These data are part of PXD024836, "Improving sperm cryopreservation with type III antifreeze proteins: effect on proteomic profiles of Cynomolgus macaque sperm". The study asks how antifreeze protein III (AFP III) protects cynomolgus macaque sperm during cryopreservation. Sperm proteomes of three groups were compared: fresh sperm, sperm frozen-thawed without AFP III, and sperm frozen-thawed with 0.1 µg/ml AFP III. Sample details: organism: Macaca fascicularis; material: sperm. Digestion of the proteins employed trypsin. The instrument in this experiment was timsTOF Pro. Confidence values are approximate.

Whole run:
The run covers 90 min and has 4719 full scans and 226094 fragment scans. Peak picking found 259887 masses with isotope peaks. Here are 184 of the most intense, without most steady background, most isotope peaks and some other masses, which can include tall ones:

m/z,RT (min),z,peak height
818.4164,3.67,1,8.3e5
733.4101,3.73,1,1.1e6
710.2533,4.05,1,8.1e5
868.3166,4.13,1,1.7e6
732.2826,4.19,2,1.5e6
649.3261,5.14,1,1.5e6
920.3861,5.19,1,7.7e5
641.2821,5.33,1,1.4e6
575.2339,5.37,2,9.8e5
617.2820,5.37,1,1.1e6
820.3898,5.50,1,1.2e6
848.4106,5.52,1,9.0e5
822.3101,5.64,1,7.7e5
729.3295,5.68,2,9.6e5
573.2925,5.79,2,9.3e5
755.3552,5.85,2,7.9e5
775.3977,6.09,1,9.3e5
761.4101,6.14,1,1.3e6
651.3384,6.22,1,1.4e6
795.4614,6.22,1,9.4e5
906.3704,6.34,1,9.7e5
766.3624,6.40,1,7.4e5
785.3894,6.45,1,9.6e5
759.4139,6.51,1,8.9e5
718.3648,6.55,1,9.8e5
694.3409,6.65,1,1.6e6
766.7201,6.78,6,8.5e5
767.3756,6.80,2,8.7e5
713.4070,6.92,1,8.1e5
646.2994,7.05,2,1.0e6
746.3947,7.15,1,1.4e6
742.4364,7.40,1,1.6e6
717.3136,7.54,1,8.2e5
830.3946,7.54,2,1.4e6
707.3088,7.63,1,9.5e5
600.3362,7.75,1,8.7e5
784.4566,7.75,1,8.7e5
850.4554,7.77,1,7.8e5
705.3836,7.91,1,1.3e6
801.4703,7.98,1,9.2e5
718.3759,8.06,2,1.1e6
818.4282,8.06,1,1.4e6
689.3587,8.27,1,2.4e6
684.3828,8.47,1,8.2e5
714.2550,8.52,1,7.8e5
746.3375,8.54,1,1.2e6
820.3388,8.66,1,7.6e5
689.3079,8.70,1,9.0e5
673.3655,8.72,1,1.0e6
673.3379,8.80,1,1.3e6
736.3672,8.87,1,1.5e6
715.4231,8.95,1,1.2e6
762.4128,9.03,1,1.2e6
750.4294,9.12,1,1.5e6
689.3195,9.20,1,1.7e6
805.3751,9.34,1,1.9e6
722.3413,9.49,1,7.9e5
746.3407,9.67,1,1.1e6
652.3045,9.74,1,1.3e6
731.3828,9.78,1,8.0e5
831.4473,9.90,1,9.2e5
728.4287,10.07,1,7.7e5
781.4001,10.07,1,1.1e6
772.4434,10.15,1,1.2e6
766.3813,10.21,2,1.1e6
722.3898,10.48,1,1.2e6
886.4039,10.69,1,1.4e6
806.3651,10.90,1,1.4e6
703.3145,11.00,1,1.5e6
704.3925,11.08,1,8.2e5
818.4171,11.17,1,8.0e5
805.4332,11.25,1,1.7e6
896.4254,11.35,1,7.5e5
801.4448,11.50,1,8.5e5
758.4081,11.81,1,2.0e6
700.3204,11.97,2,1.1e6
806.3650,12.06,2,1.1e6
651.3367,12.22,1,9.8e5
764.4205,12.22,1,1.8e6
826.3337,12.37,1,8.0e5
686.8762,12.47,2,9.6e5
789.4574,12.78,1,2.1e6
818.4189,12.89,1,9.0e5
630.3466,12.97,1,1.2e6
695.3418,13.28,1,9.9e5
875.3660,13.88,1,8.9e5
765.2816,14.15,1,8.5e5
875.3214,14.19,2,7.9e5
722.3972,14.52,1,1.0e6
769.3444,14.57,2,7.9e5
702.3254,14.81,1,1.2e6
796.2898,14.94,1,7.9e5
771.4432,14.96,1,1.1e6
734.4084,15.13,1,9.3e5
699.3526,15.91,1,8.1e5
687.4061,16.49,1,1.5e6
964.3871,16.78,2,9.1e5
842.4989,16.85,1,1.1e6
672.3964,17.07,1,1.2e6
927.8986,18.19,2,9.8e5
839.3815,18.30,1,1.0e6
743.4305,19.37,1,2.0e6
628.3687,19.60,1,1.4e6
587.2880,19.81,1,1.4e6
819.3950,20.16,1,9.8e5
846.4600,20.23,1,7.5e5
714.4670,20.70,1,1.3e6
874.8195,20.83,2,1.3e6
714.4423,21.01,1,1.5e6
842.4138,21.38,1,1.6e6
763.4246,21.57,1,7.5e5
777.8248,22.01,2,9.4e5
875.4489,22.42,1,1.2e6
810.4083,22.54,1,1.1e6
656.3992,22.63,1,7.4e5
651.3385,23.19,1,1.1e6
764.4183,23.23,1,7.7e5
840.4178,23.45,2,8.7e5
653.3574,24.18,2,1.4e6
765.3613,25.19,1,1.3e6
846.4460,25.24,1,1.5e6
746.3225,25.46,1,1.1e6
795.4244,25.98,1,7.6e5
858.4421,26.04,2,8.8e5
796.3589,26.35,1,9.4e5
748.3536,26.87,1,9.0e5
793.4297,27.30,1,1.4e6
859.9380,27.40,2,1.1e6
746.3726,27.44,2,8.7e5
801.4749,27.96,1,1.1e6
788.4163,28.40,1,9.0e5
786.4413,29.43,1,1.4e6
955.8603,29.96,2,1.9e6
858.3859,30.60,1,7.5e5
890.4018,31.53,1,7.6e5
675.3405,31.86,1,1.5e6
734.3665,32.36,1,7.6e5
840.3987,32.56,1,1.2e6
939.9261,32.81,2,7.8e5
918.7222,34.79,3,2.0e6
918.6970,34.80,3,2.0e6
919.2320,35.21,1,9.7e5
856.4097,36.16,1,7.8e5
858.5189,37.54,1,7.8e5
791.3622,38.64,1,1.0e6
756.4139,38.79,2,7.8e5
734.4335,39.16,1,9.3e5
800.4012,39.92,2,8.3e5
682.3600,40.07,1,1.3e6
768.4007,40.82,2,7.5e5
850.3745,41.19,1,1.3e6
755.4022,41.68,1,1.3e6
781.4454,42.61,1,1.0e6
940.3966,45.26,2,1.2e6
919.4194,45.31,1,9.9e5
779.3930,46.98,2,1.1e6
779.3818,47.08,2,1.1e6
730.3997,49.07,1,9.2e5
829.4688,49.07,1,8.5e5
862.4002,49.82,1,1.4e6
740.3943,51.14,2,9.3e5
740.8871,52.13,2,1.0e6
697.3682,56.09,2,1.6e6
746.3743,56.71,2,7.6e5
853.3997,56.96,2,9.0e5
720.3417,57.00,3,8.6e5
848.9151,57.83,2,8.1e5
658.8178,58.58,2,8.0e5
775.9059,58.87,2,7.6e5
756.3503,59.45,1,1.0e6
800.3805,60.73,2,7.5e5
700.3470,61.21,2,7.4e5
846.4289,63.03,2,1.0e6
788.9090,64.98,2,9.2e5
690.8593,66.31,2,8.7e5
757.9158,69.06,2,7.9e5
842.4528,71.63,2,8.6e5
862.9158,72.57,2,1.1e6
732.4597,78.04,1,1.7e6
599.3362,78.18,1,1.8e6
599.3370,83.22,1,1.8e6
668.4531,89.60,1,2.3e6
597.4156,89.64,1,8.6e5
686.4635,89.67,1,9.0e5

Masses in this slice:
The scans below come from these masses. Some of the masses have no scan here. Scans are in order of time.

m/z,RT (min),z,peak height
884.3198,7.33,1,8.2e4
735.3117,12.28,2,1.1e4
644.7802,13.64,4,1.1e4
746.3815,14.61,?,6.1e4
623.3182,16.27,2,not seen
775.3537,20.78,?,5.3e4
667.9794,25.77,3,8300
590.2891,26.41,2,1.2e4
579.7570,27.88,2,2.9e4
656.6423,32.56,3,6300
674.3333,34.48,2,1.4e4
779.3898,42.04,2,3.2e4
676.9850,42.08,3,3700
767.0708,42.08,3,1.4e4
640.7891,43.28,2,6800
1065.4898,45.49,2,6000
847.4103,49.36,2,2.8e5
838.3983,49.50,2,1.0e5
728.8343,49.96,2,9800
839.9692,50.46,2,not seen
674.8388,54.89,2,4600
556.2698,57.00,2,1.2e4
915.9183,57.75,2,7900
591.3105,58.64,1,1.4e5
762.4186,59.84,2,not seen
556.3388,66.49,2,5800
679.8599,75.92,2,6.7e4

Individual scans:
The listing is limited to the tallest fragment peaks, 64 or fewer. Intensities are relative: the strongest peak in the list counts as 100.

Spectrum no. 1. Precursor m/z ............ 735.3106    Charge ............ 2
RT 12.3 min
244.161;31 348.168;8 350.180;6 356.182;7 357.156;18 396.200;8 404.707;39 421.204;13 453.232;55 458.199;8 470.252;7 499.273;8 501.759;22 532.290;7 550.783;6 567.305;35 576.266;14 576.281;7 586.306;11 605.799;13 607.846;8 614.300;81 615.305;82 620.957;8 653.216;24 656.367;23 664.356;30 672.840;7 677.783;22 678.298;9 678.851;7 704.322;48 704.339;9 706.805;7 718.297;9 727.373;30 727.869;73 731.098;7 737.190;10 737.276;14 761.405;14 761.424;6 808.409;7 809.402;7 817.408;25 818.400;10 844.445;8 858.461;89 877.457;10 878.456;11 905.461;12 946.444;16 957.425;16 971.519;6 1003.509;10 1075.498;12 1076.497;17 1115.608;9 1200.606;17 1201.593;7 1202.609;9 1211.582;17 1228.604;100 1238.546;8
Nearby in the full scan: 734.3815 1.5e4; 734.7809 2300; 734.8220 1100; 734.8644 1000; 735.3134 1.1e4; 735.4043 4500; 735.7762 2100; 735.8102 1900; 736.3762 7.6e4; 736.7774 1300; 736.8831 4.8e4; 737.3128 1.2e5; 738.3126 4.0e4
Best match: AC(cam)YEEIQSQADR
Confidence in the match: 90%
Peak assignments: y6 at 704.322 | y7 at 817.408 | b5 at 653.216 | y8 at 946.444 | y5 at 576.266 | y9 at 1075.498 | y10 at 1238.546

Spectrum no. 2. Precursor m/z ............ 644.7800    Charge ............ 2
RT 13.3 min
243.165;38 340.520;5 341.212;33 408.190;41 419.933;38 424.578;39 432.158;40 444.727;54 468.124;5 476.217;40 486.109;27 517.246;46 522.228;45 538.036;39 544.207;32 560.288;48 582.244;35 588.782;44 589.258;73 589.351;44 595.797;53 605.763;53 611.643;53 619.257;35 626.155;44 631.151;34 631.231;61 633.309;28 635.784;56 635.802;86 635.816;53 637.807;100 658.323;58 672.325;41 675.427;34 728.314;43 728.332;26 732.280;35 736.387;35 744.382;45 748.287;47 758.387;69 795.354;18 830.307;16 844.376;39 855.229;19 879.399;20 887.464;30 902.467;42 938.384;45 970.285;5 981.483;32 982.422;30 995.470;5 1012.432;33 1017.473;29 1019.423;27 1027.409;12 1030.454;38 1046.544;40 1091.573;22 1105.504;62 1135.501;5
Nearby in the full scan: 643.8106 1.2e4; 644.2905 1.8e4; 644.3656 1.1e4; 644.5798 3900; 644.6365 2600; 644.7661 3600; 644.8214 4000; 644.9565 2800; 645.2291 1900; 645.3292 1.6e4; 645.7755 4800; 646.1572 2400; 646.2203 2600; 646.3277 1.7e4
Best match: unknown

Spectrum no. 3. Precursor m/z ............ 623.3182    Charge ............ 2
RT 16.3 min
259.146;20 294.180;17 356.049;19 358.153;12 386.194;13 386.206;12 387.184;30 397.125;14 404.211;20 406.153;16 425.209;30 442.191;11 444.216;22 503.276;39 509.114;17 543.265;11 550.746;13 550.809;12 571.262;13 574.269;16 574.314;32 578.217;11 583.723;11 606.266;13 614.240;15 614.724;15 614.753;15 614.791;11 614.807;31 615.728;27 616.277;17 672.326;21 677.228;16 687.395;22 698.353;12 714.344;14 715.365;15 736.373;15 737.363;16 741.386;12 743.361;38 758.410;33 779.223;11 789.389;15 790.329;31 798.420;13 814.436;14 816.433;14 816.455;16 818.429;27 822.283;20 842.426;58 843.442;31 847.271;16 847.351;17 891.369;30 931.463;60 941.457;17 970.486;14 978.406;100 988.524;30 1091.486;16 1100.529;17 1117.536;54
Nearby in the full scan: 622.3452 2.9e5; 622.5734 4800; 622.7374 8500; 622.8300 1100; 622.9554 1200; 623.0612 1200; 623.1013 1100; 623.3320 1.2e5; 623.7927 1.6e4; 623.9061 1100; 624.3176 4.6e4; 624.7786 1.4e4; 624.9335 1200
Best match: KWDELAVQEK
Confidence in the match: 99%
Peak assignments: y8 at 931.463 | b7 at 842.426 | y9 at 1117.536 | y4 at 503.276 | b6 at 743.361 | y5 at 574.314 | parent-17(2+) at 614.807 | y3-17 at 387.184 | y6 at 687.395 | b5 at 672.326 | y3 at 404.211 | a6 at 715.365 | b8 at 970.486 | y7 at 816.433 | a7 at 814.436 | y7-18 at 798.420 | y3-18 at 386.194 | internal DEL at 358.153

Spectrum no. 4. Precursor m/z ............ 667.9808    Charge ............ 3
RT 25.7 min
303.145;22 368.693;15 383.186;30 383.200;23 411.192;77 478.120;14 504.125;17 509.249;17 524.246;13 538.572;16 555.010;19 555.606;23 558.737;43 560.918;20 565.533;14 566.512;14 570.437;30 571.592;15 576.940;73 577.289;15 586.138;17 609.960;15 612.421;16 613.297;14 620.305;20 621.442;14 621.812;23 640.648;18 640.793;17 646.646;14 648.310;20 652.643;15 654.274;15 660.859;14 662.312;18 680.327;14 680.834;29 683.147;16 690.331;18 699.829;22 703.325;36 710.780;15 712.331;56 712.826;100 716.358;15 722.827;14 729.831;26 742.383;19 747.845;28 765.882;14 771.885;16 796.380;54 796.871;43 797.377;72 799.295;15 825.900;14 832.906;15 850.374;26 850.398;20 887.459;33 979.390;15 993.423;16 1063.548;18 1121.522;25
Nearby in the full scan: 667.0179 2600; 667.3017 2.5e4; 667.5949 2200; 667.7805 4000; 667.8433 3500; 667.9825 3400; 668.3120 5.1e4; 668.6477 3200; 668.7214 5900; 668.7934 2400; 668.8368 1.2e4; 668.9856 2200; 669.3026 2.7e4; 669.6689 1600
Best match: SSVHPAPPLHESM(ox)ALEHF
Confidence in the match: 90%
Peak assignments: b4 at 411.192 | y15(3+) at 576.940 | y12(2+) at 712.331 | y14(2+) at 796.380 | y9(2+) at 558.737 | y12-18(2+) at 703.325 | y13(2+) at 747.845 | y7 at 850.374 | a4 at 383.200 | y2 at 303.145 | b16(2+) at 850.398 | b12(2+) at 620.305 | parent-17(3+) at 662.312 | y16(3+) at 609.960 | parent-64(3+) at 646.646 | y12-64(2+) at 680.327

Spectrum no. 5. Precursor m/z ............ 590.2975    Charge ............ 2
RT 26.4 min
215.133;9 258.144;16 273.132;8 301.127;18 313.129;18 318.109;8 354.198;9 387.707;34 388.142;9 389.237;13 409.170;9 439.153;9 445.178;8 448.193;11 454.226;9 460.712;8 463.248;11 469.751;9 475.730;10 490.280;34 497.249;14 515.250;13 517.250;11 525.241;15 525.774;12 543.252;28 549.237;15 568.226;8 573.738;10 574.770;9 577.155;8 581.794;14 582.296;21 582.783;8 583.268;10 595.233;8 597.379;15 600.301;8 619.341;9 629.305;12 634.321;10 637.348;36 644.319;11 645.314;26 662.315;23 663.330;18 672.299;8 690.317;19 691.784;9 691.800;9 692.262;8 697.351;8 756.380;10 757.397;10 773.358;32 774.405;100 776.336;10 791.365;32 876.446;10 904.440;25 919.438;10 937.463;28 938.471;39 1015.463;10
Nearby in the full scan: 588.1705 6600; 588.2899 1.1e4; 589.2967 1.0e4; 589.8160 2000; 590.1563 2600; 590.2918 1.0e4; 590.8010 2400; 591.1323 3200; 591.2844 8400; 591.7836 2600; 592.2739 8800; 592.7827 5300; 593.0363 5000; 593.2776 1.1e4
Best match: EIYHFTLEK
Confidence in the match: 99%
Peak assignments: y6 at 774.405 | y5 at 637.348 | y4 at 490.280 | y6(2+) at 387.707 | b6-18 at 773.358 | b6 at 791.365 | y7 at 937.463 | b4 at 543.252 | b7 at 904.440 | b5 at 690.317 | internal YH at 301.127 | y2-18 at 258.144 | b4-18 at 525.241 | internal YHFT at 549.237 | parent-17(2+) at 581.794 | y3 at 389.237 | y8(2+) at 525.774 | b8(2+) at 517.250 | internal YHF at 448.193 | b8-18 at 1015.463 | a7 at 876.446 | a2 at 215.133 | y5-18 at 619.341 | b5-18 at 672.299 | internal YH-28 at 273.132

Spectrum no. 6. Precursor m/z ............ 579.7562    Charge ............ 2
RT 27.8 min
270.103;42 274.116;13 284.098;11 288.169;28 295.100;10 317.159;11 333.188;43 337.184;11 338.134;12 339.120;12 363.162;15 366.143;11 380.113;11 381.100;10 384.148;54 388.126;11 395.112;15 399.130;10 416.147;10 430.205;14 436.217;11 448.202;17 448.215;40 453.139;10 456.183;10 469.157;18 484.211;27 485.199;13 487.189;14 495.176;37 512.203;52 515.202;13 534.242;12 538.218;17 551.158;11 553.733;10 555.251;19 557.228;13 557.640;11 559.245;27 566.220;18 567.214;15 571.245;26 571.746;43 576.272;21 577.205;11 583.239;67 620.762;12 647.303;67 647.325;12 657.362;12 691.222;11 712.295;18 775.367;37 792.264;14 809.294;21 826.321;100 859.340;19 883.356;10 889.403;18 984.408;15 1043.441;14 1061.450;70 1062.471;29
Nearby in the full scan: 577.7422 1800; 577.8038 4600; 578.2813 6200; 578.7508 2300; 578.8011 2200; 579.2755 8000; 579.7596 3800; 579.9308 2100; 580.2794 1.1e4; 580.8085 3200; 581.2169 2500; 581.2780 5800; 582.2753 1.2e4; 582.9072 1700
Best match: PGDNQAQDWK
Confidence in the match: 99%
Peak assignments: b8 at 826.321 | y9 at 1061.450 | b6 at 583.239 | y5 at 647.303 | b4 at 384.148 | b5 at 512.203 | y2 at 333.188 | b3 at 270.103 | y3 at 448.215 | b5-17 at 495.176 | y6 at 775.367 | a5 at 484.211 | y4-17 at 559.245 | parent-17(2+) at 571.245 | y4 at 576.272 | b8-17 at 809.294 | y7 at 889.403 | b6-17 at 566.220 | y3-18 at 430.205 | y9-18 at 1043.441

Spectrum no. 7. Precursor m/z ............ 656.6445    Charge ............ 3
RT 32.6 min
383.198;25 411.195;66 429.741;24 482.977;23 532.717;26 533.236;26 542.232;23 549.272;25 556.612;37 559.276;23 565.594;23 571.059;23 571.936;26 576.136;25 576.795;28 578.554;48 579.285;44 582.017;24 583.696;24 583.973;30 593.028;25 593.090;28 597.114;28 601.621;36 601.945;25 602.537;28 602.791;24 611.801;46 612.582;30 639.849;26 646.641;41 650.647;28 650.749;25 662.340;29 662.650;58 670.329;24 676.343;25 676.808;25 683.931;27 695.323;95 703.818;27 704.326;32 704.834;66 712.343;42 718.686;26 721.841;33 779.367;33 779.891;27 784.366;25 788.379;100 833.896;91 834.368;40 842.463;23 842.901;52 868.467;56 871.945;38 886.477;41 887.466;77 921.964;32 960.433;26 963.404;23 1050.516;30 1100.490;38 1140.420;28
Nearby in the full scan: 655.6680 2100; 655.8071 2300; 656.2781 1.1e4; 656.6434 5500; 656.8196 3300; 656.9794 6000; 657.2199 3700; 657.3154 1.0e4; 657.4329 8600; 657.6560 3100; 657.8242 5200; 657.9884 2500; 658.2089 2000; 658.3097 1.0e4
Best match: no confident match

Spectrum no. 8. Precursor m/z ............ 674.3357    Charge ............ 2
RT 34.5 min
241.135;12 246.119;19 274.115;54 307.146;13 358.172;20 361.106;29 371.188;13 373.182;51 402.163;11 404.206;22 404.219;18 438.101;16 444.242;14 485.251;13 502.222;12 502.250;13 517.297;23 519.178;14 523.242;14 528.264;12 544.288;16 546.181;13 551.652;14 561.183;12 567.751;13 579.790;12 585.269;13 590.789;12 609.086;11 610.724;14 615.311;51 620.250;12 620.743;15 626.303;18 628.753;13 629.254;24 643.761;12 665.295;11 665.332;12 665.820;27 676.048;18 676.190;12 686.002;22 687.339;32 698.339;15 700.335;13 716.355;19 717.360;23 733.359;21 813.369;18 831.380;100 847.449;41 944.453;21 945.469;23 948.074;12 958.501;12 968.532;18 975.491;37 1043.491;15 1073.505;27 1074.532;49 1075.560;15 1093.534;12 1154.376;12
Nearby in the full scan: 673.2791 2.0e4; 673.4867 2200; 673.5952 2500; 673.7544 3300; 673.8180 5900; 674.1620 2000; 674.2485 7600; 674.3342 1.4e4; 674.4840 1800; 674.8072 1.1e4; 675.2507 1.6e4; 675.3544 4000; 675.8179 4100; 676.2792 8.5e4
Best match: not identified

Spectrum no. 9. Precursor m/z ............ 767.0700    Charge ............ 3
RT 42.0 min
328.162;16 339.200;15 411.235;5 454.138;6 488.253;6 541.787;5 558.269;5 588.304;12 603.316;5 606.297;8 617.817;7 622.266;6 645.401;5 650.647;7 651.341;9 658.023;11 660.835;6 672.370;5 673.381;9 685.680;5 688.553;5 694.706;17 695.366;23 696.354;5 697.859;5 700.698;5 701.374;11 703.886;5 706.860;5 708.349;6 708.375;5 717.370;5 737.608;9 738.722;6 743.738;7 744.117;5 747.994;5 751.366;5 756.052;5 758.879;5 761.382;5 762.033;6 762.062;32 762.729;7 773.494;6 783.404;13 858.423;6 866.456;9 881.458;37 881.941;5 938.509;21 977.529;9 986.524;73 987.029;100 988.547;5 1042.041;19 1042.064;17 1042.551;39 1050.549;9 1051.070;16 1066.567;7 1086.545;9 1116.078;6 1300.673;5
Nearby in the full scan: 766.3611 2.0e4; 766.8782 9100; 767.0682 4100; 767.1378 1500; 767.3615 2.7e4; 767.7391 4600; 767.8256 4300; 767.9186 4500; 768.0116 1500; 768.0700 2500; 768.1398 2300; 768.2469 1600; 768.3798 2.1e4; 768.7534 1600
Best match: AQQPLPVHQPHSLVSEGFTVK
Confidence in the match: 90%
Peak assignments: y18(2+)+i at 987.029 | y18(2+) at 986.524 | y19-17(2+)+i at 1042.551 | y16(2+) at 881.458 | y19-17(2+) at 1042.041 | b3 at 328.162 | internal QPL at 339.200 | y14(2+) at 783.404 | y18(3+) at 658.023 | y19(2+) at 1050.549 | y8 at 866.456 | y18-18(2+) at 977.529 | y10 at 1066.567 | b12(2+) at 660.835 | internal PVHQPH at 696.354 | b13(2+) at 717.370 | y12 at 1300.673 | b13-18(2+) at 708.375 | parent-17(3+) at 761.382

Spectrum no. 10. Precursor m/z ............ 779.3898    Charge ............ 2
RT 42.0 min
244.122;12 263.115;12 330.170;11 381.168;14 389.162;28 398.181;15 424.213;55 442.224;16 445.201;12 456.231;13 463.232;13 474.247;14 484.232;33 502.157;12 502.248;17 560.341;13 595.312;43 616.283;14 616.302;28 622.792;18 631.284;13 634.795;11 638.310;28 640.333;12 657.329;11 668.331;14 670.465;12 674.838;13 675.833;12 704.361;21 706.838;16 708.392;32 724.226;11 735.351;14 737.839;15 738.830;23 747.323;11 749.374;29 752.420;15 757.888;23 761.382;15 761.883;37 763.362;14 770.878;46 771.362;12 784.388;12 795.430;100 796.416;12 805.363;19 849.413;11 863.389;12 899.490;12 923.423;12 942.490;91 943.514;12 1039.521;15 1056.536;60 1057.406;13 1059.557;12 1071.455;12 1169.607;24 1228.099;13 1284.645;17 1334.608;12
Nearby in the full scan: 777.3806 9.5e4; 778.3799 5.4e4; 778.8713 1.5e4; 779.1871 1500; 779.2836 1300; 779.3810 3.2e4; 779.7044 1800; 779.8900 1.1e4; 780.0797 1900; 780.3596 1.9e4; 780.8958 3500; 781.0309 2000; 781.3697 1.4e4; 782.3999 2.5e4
Best match: ATTDLNFSLK(carb)NYK
Confidence in the match: 90%
Peak assignments: y6 at 795.430 | y7 at 942.490 | y8 at 1056.536 | y3 at 424.213 | parent-17(2+) at 770.878 | y4 at 595.312 | b5-18 at 484.232 | y5 at 708.392 | b4 at 389.162 | b6 at 616.302 | y9 at 1169.607 | b5 at 502.248 | y10 at 1284.645 | y8-17 at 1039.521 | b7 at 763.362 | y12-17(2+) at 735.351 | a5 at 474.247 | y7-17(2+) at 463.232

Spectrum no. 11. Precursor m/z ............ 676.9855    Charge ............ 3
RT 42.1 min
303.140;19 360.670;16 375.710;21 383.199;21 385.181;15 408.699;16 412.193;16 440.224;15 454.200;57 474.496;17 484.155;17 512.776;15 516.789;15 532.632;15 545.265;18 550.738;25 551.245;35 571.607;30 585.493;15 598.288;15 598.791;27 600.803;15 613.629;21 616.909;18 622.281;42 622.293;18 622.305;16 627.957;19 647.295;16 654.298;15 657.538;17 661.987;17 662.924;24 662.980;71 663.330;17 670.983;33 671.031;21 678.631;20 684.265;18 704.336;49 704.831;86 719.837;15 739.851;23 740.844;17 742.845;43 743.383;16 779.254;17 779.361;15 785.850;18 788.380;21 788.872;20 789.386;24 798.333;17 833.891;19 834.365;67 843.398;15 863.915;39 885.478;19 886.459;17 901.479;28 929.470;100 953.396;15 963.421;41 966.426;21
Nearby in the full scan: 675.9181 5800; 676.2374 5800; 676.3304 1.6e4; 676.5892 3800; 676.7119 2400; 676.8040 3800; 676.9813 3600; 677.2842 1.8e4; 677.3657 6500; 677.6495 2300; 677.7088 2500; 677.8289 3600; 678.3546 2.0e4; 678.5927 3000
Best match: (carb)-SSVHPAPPLHESMALEHF
Confidence in the match: 85%
Alternative assignments: another sequence or form, 15%
Peak assignments: b9 at 929.470 | y7 at 834.365 | b4 at 454.200 | y12(2+) at 704.336 | b14(2+) at 742.845 | y8 at 963.421 | b16(2+) at 863.915 | b5 at 551.245 | parent-18(3+) at 670.983 | y15(3+) at 571.607 | a9 at 901.479 | y9(2+) at 550.738 | y13(2+) at 739.851 | y14(2+) at 788.380 | y2 at 303.140 | y4 at 545.265 | b6 at 622.293 | b8(2+) at 408.699 | b11(2+) at 598.288 | y14-18(2+) at 779.361

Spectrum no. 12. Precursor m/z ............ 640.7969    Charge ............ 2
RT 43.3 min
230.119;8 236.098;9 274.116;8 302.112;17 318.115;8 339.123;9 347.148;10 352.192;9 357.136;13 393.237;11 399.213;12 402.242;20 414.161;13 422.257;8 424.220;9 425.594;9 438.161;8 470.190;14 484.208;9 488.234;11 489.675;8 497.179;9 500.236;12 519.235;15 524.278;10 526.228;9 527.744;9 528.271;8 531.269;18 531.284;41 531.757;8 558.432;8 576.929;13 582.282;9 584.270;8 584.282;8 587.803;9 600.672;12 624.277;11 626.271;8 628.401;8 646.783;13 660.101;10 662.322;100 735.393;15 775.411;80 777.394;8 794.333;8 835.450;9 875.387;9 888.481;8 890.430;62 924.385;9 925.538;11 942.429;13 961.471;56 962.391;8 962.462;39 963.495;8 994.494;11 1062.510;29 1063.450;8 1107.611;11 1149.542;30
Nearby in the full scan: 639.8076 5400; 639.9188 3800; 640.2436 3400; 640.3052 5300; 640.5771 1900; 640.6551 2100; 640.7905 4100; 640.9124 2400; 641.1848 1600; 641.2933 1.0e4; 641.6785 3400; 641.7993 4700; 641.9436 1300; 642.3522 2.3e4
Best match: MSTADLMENLR
Confidence in the match: 99%
Peak assignments: y5 at 662.322 | y6 at 775.411 | y7 at 890.430 | y8 at 961.471 | y4 at 531.284 | y10 at 1149.542 | y9 at 1062.510 | y3 at 402.242 | b3-18 at 302.112 | y9(2+) at 531.757

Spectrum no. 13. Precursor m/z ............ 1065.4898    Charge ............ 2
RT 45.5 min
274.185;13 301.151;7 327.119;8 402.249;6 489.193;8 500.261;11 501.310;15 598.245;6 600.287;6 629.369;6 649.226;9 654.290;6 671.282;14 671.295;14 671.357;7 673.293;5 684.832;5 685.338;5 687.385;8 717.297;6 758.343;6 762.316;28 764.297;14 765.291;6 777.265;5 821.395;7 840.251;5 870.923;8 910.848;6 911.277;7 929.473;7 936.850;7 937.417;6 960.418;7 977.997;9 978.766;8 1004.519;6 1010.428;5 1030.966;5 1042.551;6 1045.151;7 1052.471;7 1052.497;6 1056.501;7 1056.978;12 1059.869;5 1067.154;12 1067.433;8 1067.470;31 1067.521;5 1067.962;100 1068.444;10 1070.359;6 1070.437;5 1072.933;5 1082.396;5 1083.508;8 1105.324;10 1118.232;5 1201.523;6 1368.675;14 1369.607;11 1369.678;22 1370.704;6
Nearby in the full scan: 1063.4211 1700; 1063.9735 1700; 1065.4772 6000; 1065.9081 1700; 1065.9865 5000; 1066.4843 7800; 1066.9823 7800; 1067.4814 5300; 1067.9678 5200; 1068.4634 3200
Best match: MEEVC(cam)LPDNINEGQVQVR
Confidence in the match: 99%
Peak assignments: b6 at 762.316 | y12+i at 1369.678 | y4 at 501.310 | y12 at 1368.675 | y2 at 274.185 | parent-17(2+) at 1056.978 | b5 at 649.226 | y15(2+) at 870.923 | b4 at 489.193 | y14(2+) at 821.395 | y8 at 929.473 | parent-18(2+) at 1056.501 | y3 at 402.249 | y5 at 629.369 | y9 at 1042.551 | b10 at 1201.523 | y12(2+)+i at 685.338 | b9-18 at 1070.437 | y12(2+) at 684.832

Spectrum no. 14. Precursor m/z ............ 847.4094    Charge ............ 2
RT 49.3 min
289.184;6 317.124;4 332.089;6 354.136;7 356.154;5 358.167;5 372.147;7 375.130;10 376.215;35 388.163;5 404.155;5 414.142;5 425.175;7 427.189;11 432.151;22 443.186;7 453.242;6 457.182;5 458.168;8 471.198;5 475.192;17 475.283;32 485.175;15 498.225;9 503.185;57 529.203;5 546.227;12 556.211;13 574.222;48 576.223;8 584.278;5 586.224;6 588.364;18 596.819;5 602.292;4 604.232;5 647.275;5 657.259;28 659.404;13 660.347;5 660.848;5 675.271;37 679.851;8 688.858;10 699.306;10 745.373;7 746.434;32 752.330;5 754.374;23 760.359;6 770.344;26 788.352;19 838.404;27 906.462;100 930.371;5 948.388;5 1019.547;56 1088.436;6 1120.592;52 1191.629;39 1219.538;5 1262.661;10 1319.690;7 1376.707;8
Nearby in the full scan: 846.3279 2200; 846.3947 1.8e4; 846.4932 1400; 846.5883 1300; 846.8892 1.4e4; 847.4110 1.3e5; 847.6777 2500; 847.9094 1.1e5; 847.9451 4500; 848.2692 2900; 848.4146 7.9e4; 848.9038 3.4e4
Best match: ADMGGAATIC(cam)SAIVSAAK
Confidence in the match: 99%
Peak assignments: y9 at 906.462 | b6 at 503.185 | y10 at 1019.547 | y11 at 1120.592 | b7 at 574.222 | y12 at 1191.629 | b8 at 675.271 | y4 at 376.215 | y8 at 746.434 | y5 at 475.283 | b8-18 at 657.259 | parent-18(2+) at 838.404 | b9-18 at 770.344 | y16(2+) at 754.374 | b5 at 432.151 | b9 at 788.352 | y6 at 588.364 | a6 at 475.192 | b6-18 at 485.175 | b7-18 at 556.211 | y7 at 659.404 | a7 at 546.227 | y13 at 1262.661 | y15(2+) at 688.858 | b4 at 375.130 | y15 at 1376.707 | y15-18(2+) at 679.851 | y16-18(2+) at 745.373 | y14 at 1319.690 | y3 at 289.184 | b12-18 at 1088.436 | a9 at 760.359 | y14(2+)+i at 660.848 | b5-18 at 414.142 | b13 at 1219.538 | a5 at 404.155 | y14(2+) at 660.347 | a8 at 647.275 | b10-18 at 930.371 | b10 at 948.388 | internal MGGA at 317.124

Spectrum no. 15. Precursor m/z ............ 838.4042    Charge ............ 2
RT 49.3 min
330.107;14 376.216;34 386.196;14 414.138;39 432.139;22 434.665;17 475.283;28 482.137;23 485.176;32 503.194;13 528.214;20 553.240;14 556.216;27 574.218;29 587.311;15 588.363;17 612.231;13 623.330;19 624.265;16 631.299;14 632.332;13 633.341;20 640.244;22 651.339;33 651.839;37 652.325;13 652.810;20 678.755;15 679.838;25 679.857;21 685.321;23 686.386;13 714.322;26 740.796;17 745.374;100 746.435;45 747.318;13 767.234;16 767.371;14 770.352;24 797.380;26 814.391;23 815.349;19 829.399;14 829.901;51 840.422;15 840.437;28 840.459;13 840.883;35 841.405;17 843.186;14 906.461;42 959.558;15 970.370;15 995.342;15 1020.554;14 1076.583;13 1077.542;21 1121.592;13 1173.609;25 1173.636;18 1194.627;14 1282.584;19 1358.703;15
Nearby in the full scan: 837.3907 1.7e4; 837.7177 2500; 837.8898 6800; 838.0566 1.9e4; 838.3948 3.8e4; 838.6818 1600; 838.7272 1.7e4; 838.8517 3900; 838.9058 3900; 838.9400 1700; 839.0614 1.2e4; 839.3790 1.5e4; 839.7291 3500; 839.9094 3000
Against scan 14, this peptide measures about 18.01 Da lighter. The peaks in common include that scan's b6, b7, y4, y5, y6, y8 and y9. Shifted by that mass, divided by the ion's charge: scan 14's b9 to 770.352, y12 to 1173.636, y14(2+) to 651.339, y15 to 1358.703, y15(2+) to 679.857.
Best match: ADMGGAAT(-h2o)IC(cam)SAIVSAAK
Confidence in the match: 85%
Alternative assignments: another sequence or form, 15%
Peak assignments: y16(2+) at 745.374 | parent-17(2+) at 829.901 | y8 at 746.435 | y9 at 906.461 | b5-18 at 414.138 | y14(2+)+i at 651.839 | y4 at 376.216 | y14(2+) at 651.339 | b6-18 at 485.176 | b7 at 574.218 | y5 at 475.283 | b7-18 at 556.216 | b9 at 770.352 | y15(2+) at 679.857 | b14-18 at 1282.584 | y12 at 1173.636 | y6 at 588.363 | y12(2+) at 587.311 | y15 at 1358.703 | parent-18(2+) at 829.399 | b6 at 503.194

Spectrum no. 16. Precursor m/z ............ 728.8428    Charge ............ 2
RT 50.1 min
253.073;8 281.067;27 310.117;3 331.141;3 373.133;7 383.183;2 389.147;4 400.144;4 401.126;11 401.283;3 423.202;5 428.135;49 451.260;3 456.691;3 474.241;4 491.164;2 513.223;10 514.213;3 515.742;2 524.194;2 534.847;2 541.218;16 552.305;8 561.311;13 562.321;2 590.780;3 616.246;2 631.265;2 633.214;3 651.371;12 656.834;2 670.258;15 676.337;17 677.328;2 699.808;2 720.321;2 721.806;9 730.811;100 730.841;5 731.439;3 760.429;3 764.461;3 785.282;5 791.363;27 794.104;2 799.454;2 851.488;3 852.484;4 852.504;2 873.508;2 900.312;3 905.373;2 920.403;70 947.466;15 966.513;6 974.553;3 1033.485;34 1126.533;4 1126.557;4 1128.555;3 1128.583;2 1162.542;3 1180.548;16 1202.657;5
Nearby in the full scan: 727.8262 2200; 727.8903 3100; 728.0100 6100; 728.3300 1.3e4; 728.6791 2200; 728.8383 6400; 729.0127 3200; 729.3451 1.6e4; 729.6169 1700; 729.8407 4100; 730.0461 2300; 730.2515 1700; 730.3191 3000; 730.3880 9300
Best match: C(cam)GLC(cam)DSIVTIYR
Confidence in the match: 90%
Peak assignments: y5 at 651.371 | y4 at 552.305 | y8 at 966.513 | y9 at 1126.557 | b3 at 331.141 | y3 at 451.260 | y7 at 851.488 | y6 at 764.461 | b8 at 905.373 | parent-17(2+) at 720.321 | b4 at 491.164

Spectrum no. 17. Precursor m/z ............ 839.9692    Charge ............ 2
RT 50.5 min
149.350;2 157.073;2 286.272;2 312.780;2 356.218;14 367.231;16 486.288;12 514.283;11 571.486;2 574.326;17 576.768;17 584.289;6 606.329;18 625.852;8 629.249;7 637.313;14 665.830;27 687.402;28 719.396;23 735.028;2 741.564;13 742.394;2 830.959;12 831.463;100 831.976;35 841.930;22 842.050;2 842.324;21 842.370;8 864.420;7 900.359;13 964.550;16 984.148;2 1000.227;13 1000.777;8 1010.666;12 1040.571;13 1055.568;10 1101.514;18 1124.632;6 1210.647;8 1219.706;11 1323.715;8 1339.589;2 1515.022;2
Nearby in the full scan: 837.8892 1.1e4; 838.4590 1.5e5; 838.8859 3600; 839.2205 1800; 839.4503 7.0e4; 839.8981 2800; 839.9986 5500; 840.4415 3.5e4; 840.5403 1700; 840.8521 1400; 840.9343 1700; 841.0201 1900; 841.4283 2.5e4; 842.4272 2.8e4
Best match: EILLSADHIIIATGGR
Confidence in the match: 50%
Alternative assignments: another sequence or form, 50%
Peak assignments: parent-17(2+) at 831.463 | y7 at 687.402 | y6 at 574.326 | b3 at 356.218 | parent-18(2+) at 830.959 | y13 at 1323.715 | y12 at 1210.647 | b7 at 742.394

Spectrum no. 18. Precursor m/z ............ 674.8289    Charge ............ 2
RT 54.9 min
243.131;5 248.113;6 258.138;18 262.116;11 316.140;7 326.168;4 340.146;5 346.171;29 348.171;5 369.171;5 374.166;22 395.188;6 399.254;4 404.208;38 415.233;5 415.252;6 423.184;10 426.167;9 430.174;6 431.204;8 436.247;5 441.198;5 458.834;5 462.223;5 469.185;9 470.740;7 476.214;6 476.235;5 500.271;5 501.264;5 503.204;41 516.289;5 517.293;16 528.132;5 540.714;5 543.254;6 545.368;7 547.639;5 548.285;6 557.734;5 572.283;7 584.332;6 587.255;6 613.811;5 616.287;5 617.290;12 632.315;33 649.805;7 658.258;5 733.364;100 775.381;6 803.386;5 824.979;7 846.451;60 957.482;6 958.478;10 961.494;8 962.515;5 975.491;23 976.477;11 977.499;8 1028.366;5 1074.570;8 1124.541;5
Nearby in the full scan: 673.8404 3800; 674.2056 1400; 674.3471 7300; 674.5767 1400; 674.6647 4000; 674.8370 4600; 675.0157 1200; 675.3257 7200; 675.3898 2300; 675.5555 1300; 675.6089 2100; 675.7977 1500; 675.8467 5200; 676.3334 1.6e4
Best match: (pyro)-QYVELTDLEQK
Confidence in the match: 99%
Peak assignments: y6 at 733.364 | y7 at 846.451 | b4 at 503.204 | y3 at 404.208 | y5 at 632.315 | a3 at 346.171 | y8 at 975.491 | b3 at 374.166 | y2-17 at 258.138 | y4 at 517.293 | y8-17 at 958.478 | y9 at 1074.570 | y8-18 at 957.482 | b5 at 616.287 | internal EL at 243.131 | y4-17 at 500.271

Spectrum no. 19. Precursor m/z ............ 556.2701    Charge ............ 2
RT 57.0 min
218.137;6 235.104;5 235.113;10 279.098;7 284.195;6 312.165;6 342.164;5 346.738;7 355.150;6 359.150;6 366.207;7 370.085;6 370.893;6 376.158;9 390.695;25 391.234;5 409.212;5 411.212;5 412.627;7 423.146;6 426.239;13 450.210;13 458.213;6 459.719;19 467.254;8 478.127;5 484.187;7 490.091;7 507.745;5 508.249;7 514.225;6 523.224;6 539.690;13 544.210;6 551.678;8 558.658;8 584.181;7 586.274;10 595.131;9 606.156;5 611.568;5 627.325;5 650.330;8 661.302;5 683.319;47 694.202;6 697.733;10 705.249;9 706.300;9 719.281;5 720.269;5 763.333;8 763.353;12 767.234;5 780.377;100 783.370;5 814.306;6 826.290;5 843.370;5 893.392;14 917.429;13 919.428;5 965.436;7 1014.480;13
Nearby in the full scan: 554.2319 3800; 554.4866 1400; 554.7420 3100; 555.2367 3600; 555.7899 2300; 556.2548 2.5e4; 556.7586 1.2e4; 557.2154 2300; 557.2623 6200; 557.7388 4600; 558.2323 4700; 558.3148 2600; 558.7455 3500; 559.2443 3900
Best match: PPHPPC(cam)PPGR
Confidence in the match: 99%
Peak assignments: y7 at 780.377 | y6 at 683.319 | y7(2+) at 390.695 | y4 at 426.239 | y8 at 917.429 | y9 at 1014.480 | y7-17 at 763.353 | y5 at 586.274 | y3-17 at 312.165 | y6(2+) at 342.164 | y4-17 at 409.212 | y9(2+) at 507.745 | b7 at 783.370 | b4-18 at 411.212 | b9-18 at 919.428

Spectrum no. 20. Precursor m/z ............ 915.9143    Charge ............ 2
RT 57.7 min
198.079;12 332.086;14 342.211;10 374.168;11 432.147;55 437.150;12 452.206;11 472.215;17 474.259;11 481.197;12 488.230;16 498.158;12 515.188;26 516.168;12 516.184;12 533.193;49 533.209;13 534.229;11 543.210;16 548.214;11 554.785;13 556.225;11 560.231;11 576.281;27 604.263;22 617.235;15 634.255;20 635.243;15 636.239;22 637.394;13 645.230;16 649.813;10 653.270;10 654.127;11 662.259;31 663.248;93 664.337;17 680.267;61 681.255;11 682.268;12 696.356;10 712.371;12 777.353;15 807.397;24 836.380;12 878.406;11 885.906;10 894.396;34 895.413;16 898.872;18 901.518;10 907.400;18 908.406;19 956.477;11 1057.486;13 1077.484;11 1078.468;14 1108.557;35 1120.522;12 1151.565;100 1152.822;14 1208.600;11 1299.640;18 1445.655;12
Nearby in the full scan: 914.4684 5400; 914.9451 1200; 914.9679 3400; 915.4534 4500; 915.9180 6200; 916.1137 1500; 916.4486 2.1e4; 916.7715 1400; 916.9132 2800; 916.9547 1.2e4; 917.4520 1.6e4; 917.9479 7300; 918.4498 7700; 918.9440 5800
Best match: not identified

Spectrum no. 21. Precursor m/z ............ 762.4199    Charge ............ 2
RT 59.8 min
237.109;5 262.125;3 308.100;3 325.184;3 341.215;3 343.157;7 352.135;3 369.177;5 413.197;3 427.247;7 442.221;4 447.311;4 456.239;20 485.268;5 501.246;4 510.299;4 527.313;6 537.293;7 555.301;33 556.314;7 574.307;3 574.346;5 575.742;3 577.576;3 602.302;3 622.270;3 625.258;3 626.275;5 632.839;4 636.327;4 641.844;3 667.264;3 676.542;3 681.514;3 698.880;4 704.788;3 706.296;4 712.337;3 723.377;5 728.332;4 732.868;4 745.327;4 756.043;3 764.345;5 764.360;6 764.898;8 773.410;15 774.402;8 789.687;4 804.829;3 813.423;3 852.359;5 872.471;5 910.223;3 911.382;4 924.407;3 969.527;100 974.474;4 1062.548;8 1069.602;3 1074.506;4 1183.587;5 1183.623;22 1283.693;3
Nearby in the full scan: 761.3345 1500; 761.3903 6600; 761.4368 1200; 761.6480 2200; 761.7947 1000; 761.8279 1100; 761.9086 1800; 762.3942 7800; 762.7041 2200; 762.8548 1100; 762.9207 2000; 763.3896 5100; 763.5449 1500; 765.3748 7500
Best match: GAIVDVPVGEELLGR
Confidence in the match: 90%
Peak assignments: y9 at 969.527 | b6 at 555.301 | y11 at 1183.623 | b5 at 456.239 | y7 at 773.410 | b6-18 at 537.293 | internal IVDV at 427.247 | a6 at 527.313 | y8 at 872.471 | y9(2+) at 485.268 | y12-18(2+) at 632.839 | b4 at 341.215 | y12(2+) at 641.844

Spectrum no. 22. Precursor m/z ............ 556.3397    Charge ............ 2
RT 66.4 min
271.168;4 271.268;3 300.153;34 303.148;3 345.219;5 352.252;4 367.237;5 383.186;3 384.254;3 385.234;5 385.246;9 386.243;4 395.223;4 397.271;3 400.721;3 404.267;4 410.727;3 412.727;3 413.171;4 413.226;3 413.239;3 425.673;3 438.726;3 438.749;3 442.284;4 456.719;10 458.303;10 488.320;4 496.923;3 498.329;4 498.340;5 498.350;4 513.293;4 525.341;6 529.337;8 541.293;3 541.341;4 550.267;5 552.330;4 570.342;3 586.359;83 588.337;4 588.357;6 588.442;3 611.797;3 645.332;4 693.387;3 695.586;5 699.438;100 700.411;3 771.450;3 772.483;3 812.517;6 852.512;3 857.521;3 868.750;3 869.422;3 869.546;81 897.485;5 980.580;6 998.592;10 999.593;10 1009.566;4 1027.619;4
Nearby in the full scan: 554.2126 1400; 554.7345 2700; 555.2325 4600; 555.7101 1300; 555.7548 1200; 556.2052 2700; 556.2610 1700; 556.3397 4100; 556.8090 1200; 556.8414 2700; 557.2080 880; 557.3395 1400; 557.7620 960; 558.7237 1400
Best match: LEGILGALGLR
Confidence in the match: 99%
Peak assignments: y7 at 699.438 | y6 at 586.359 | y9 at 869.546 | b3 at 300.153 | y10+i at 999.593 | y10 at 998.592 | y4 at 458.303 | y5 at 529.337 | y8 at 812.517 | y10-18 at 980.580 | y3 at 345.219 | b4-18 at 395.223 | y2-17 at 271.168 | b4 at 413.239 | y9-17 at 852.512

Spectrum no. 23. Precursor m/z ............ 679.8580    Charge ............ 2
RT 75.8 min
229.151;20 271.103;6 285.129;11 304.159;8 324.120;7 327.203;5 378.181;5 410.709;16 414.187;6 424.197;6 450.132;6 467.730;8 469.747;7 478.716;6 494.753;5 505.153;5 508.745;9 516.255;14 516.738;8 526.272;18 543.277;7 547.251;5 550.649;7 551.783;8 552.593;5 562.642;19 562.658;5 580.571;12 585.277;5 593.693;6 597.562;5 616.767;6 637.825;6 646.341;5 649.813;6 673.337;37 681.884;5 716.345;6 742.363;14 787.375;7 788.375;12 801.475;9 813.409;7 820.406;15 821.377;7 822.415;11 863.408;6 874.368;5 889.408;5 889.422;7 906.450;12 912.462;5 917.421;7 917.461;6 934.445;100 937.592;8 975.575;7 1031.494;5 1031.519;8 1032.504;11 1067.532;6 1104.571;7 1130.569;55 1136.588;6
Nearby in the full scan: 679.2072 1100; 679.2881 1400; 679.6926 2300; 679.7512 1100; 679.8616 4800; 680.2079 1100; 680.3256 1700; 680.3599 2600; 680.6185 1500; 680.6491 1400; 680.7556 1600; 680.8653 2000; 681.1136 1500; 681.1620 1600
Best match: FAGLHFFNPVPL
Confidence in the match: 99%
Peak assignments: b8 at 934.445 | b10 at 1130.569 | b6 at 673.337 | y2 at 229.151 | b5 at 526.272 | b7(2+) at 410.709 | b7 at 820.406 | b9(2+) at 516.255 | a8 at 906.450 | b8(2+) at 467.730 | b9 at 1031.519 | b8-17 at 917.421

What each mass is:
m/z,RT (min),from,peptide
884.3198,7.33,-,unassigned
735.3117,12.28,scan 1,AC(cam)YEEIQSQADR
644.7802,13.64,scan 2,unassigned
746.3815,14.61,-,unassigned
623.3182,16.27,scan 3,KWDELAVQEK
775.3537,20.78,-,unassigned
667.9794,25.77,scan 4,SSVHPAPPLHESM(ox)ALEHF
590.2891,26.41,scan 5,EIYHFTLEK
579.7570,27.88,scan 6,PGDNQAQDWK
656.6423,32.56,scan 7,unassigned
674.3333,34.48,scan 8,unassigned
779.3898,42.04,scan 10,ATTDLNFSLK(carb)NYK
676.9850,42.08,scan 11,(carb)-SSVHPAPPLHESMALEHF
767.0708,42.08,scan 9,AQQPLPVHQPHSLVSEGFTVK
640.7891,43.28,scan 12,MSTADLMENLR
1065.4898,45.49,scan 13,MEEVC(cam)LPDNINEGQVQVR
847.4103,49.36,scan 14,ADMGGAATIC(cam)SAIVSAAK
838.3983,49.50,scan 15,ADMGGAAT(-h2o)IC(cam)SAIVSAAK
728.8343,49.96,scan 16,C(cam)GLC(cam)DSIVTIYR
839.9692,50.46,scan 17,EILLSADHIIIATGGR (uncertain)
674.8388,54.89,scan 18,(pyro)-QYVELTDLEQK
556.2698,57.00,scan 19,PPHPPC(cam)PPGR
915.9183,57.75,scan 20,unassigned
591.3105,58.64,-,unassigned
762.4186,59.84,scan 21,GAIVDVPVGEELLGR
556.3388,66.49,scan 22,LEGILGALGLR
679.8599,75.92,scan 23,FAGLHFFNPVPL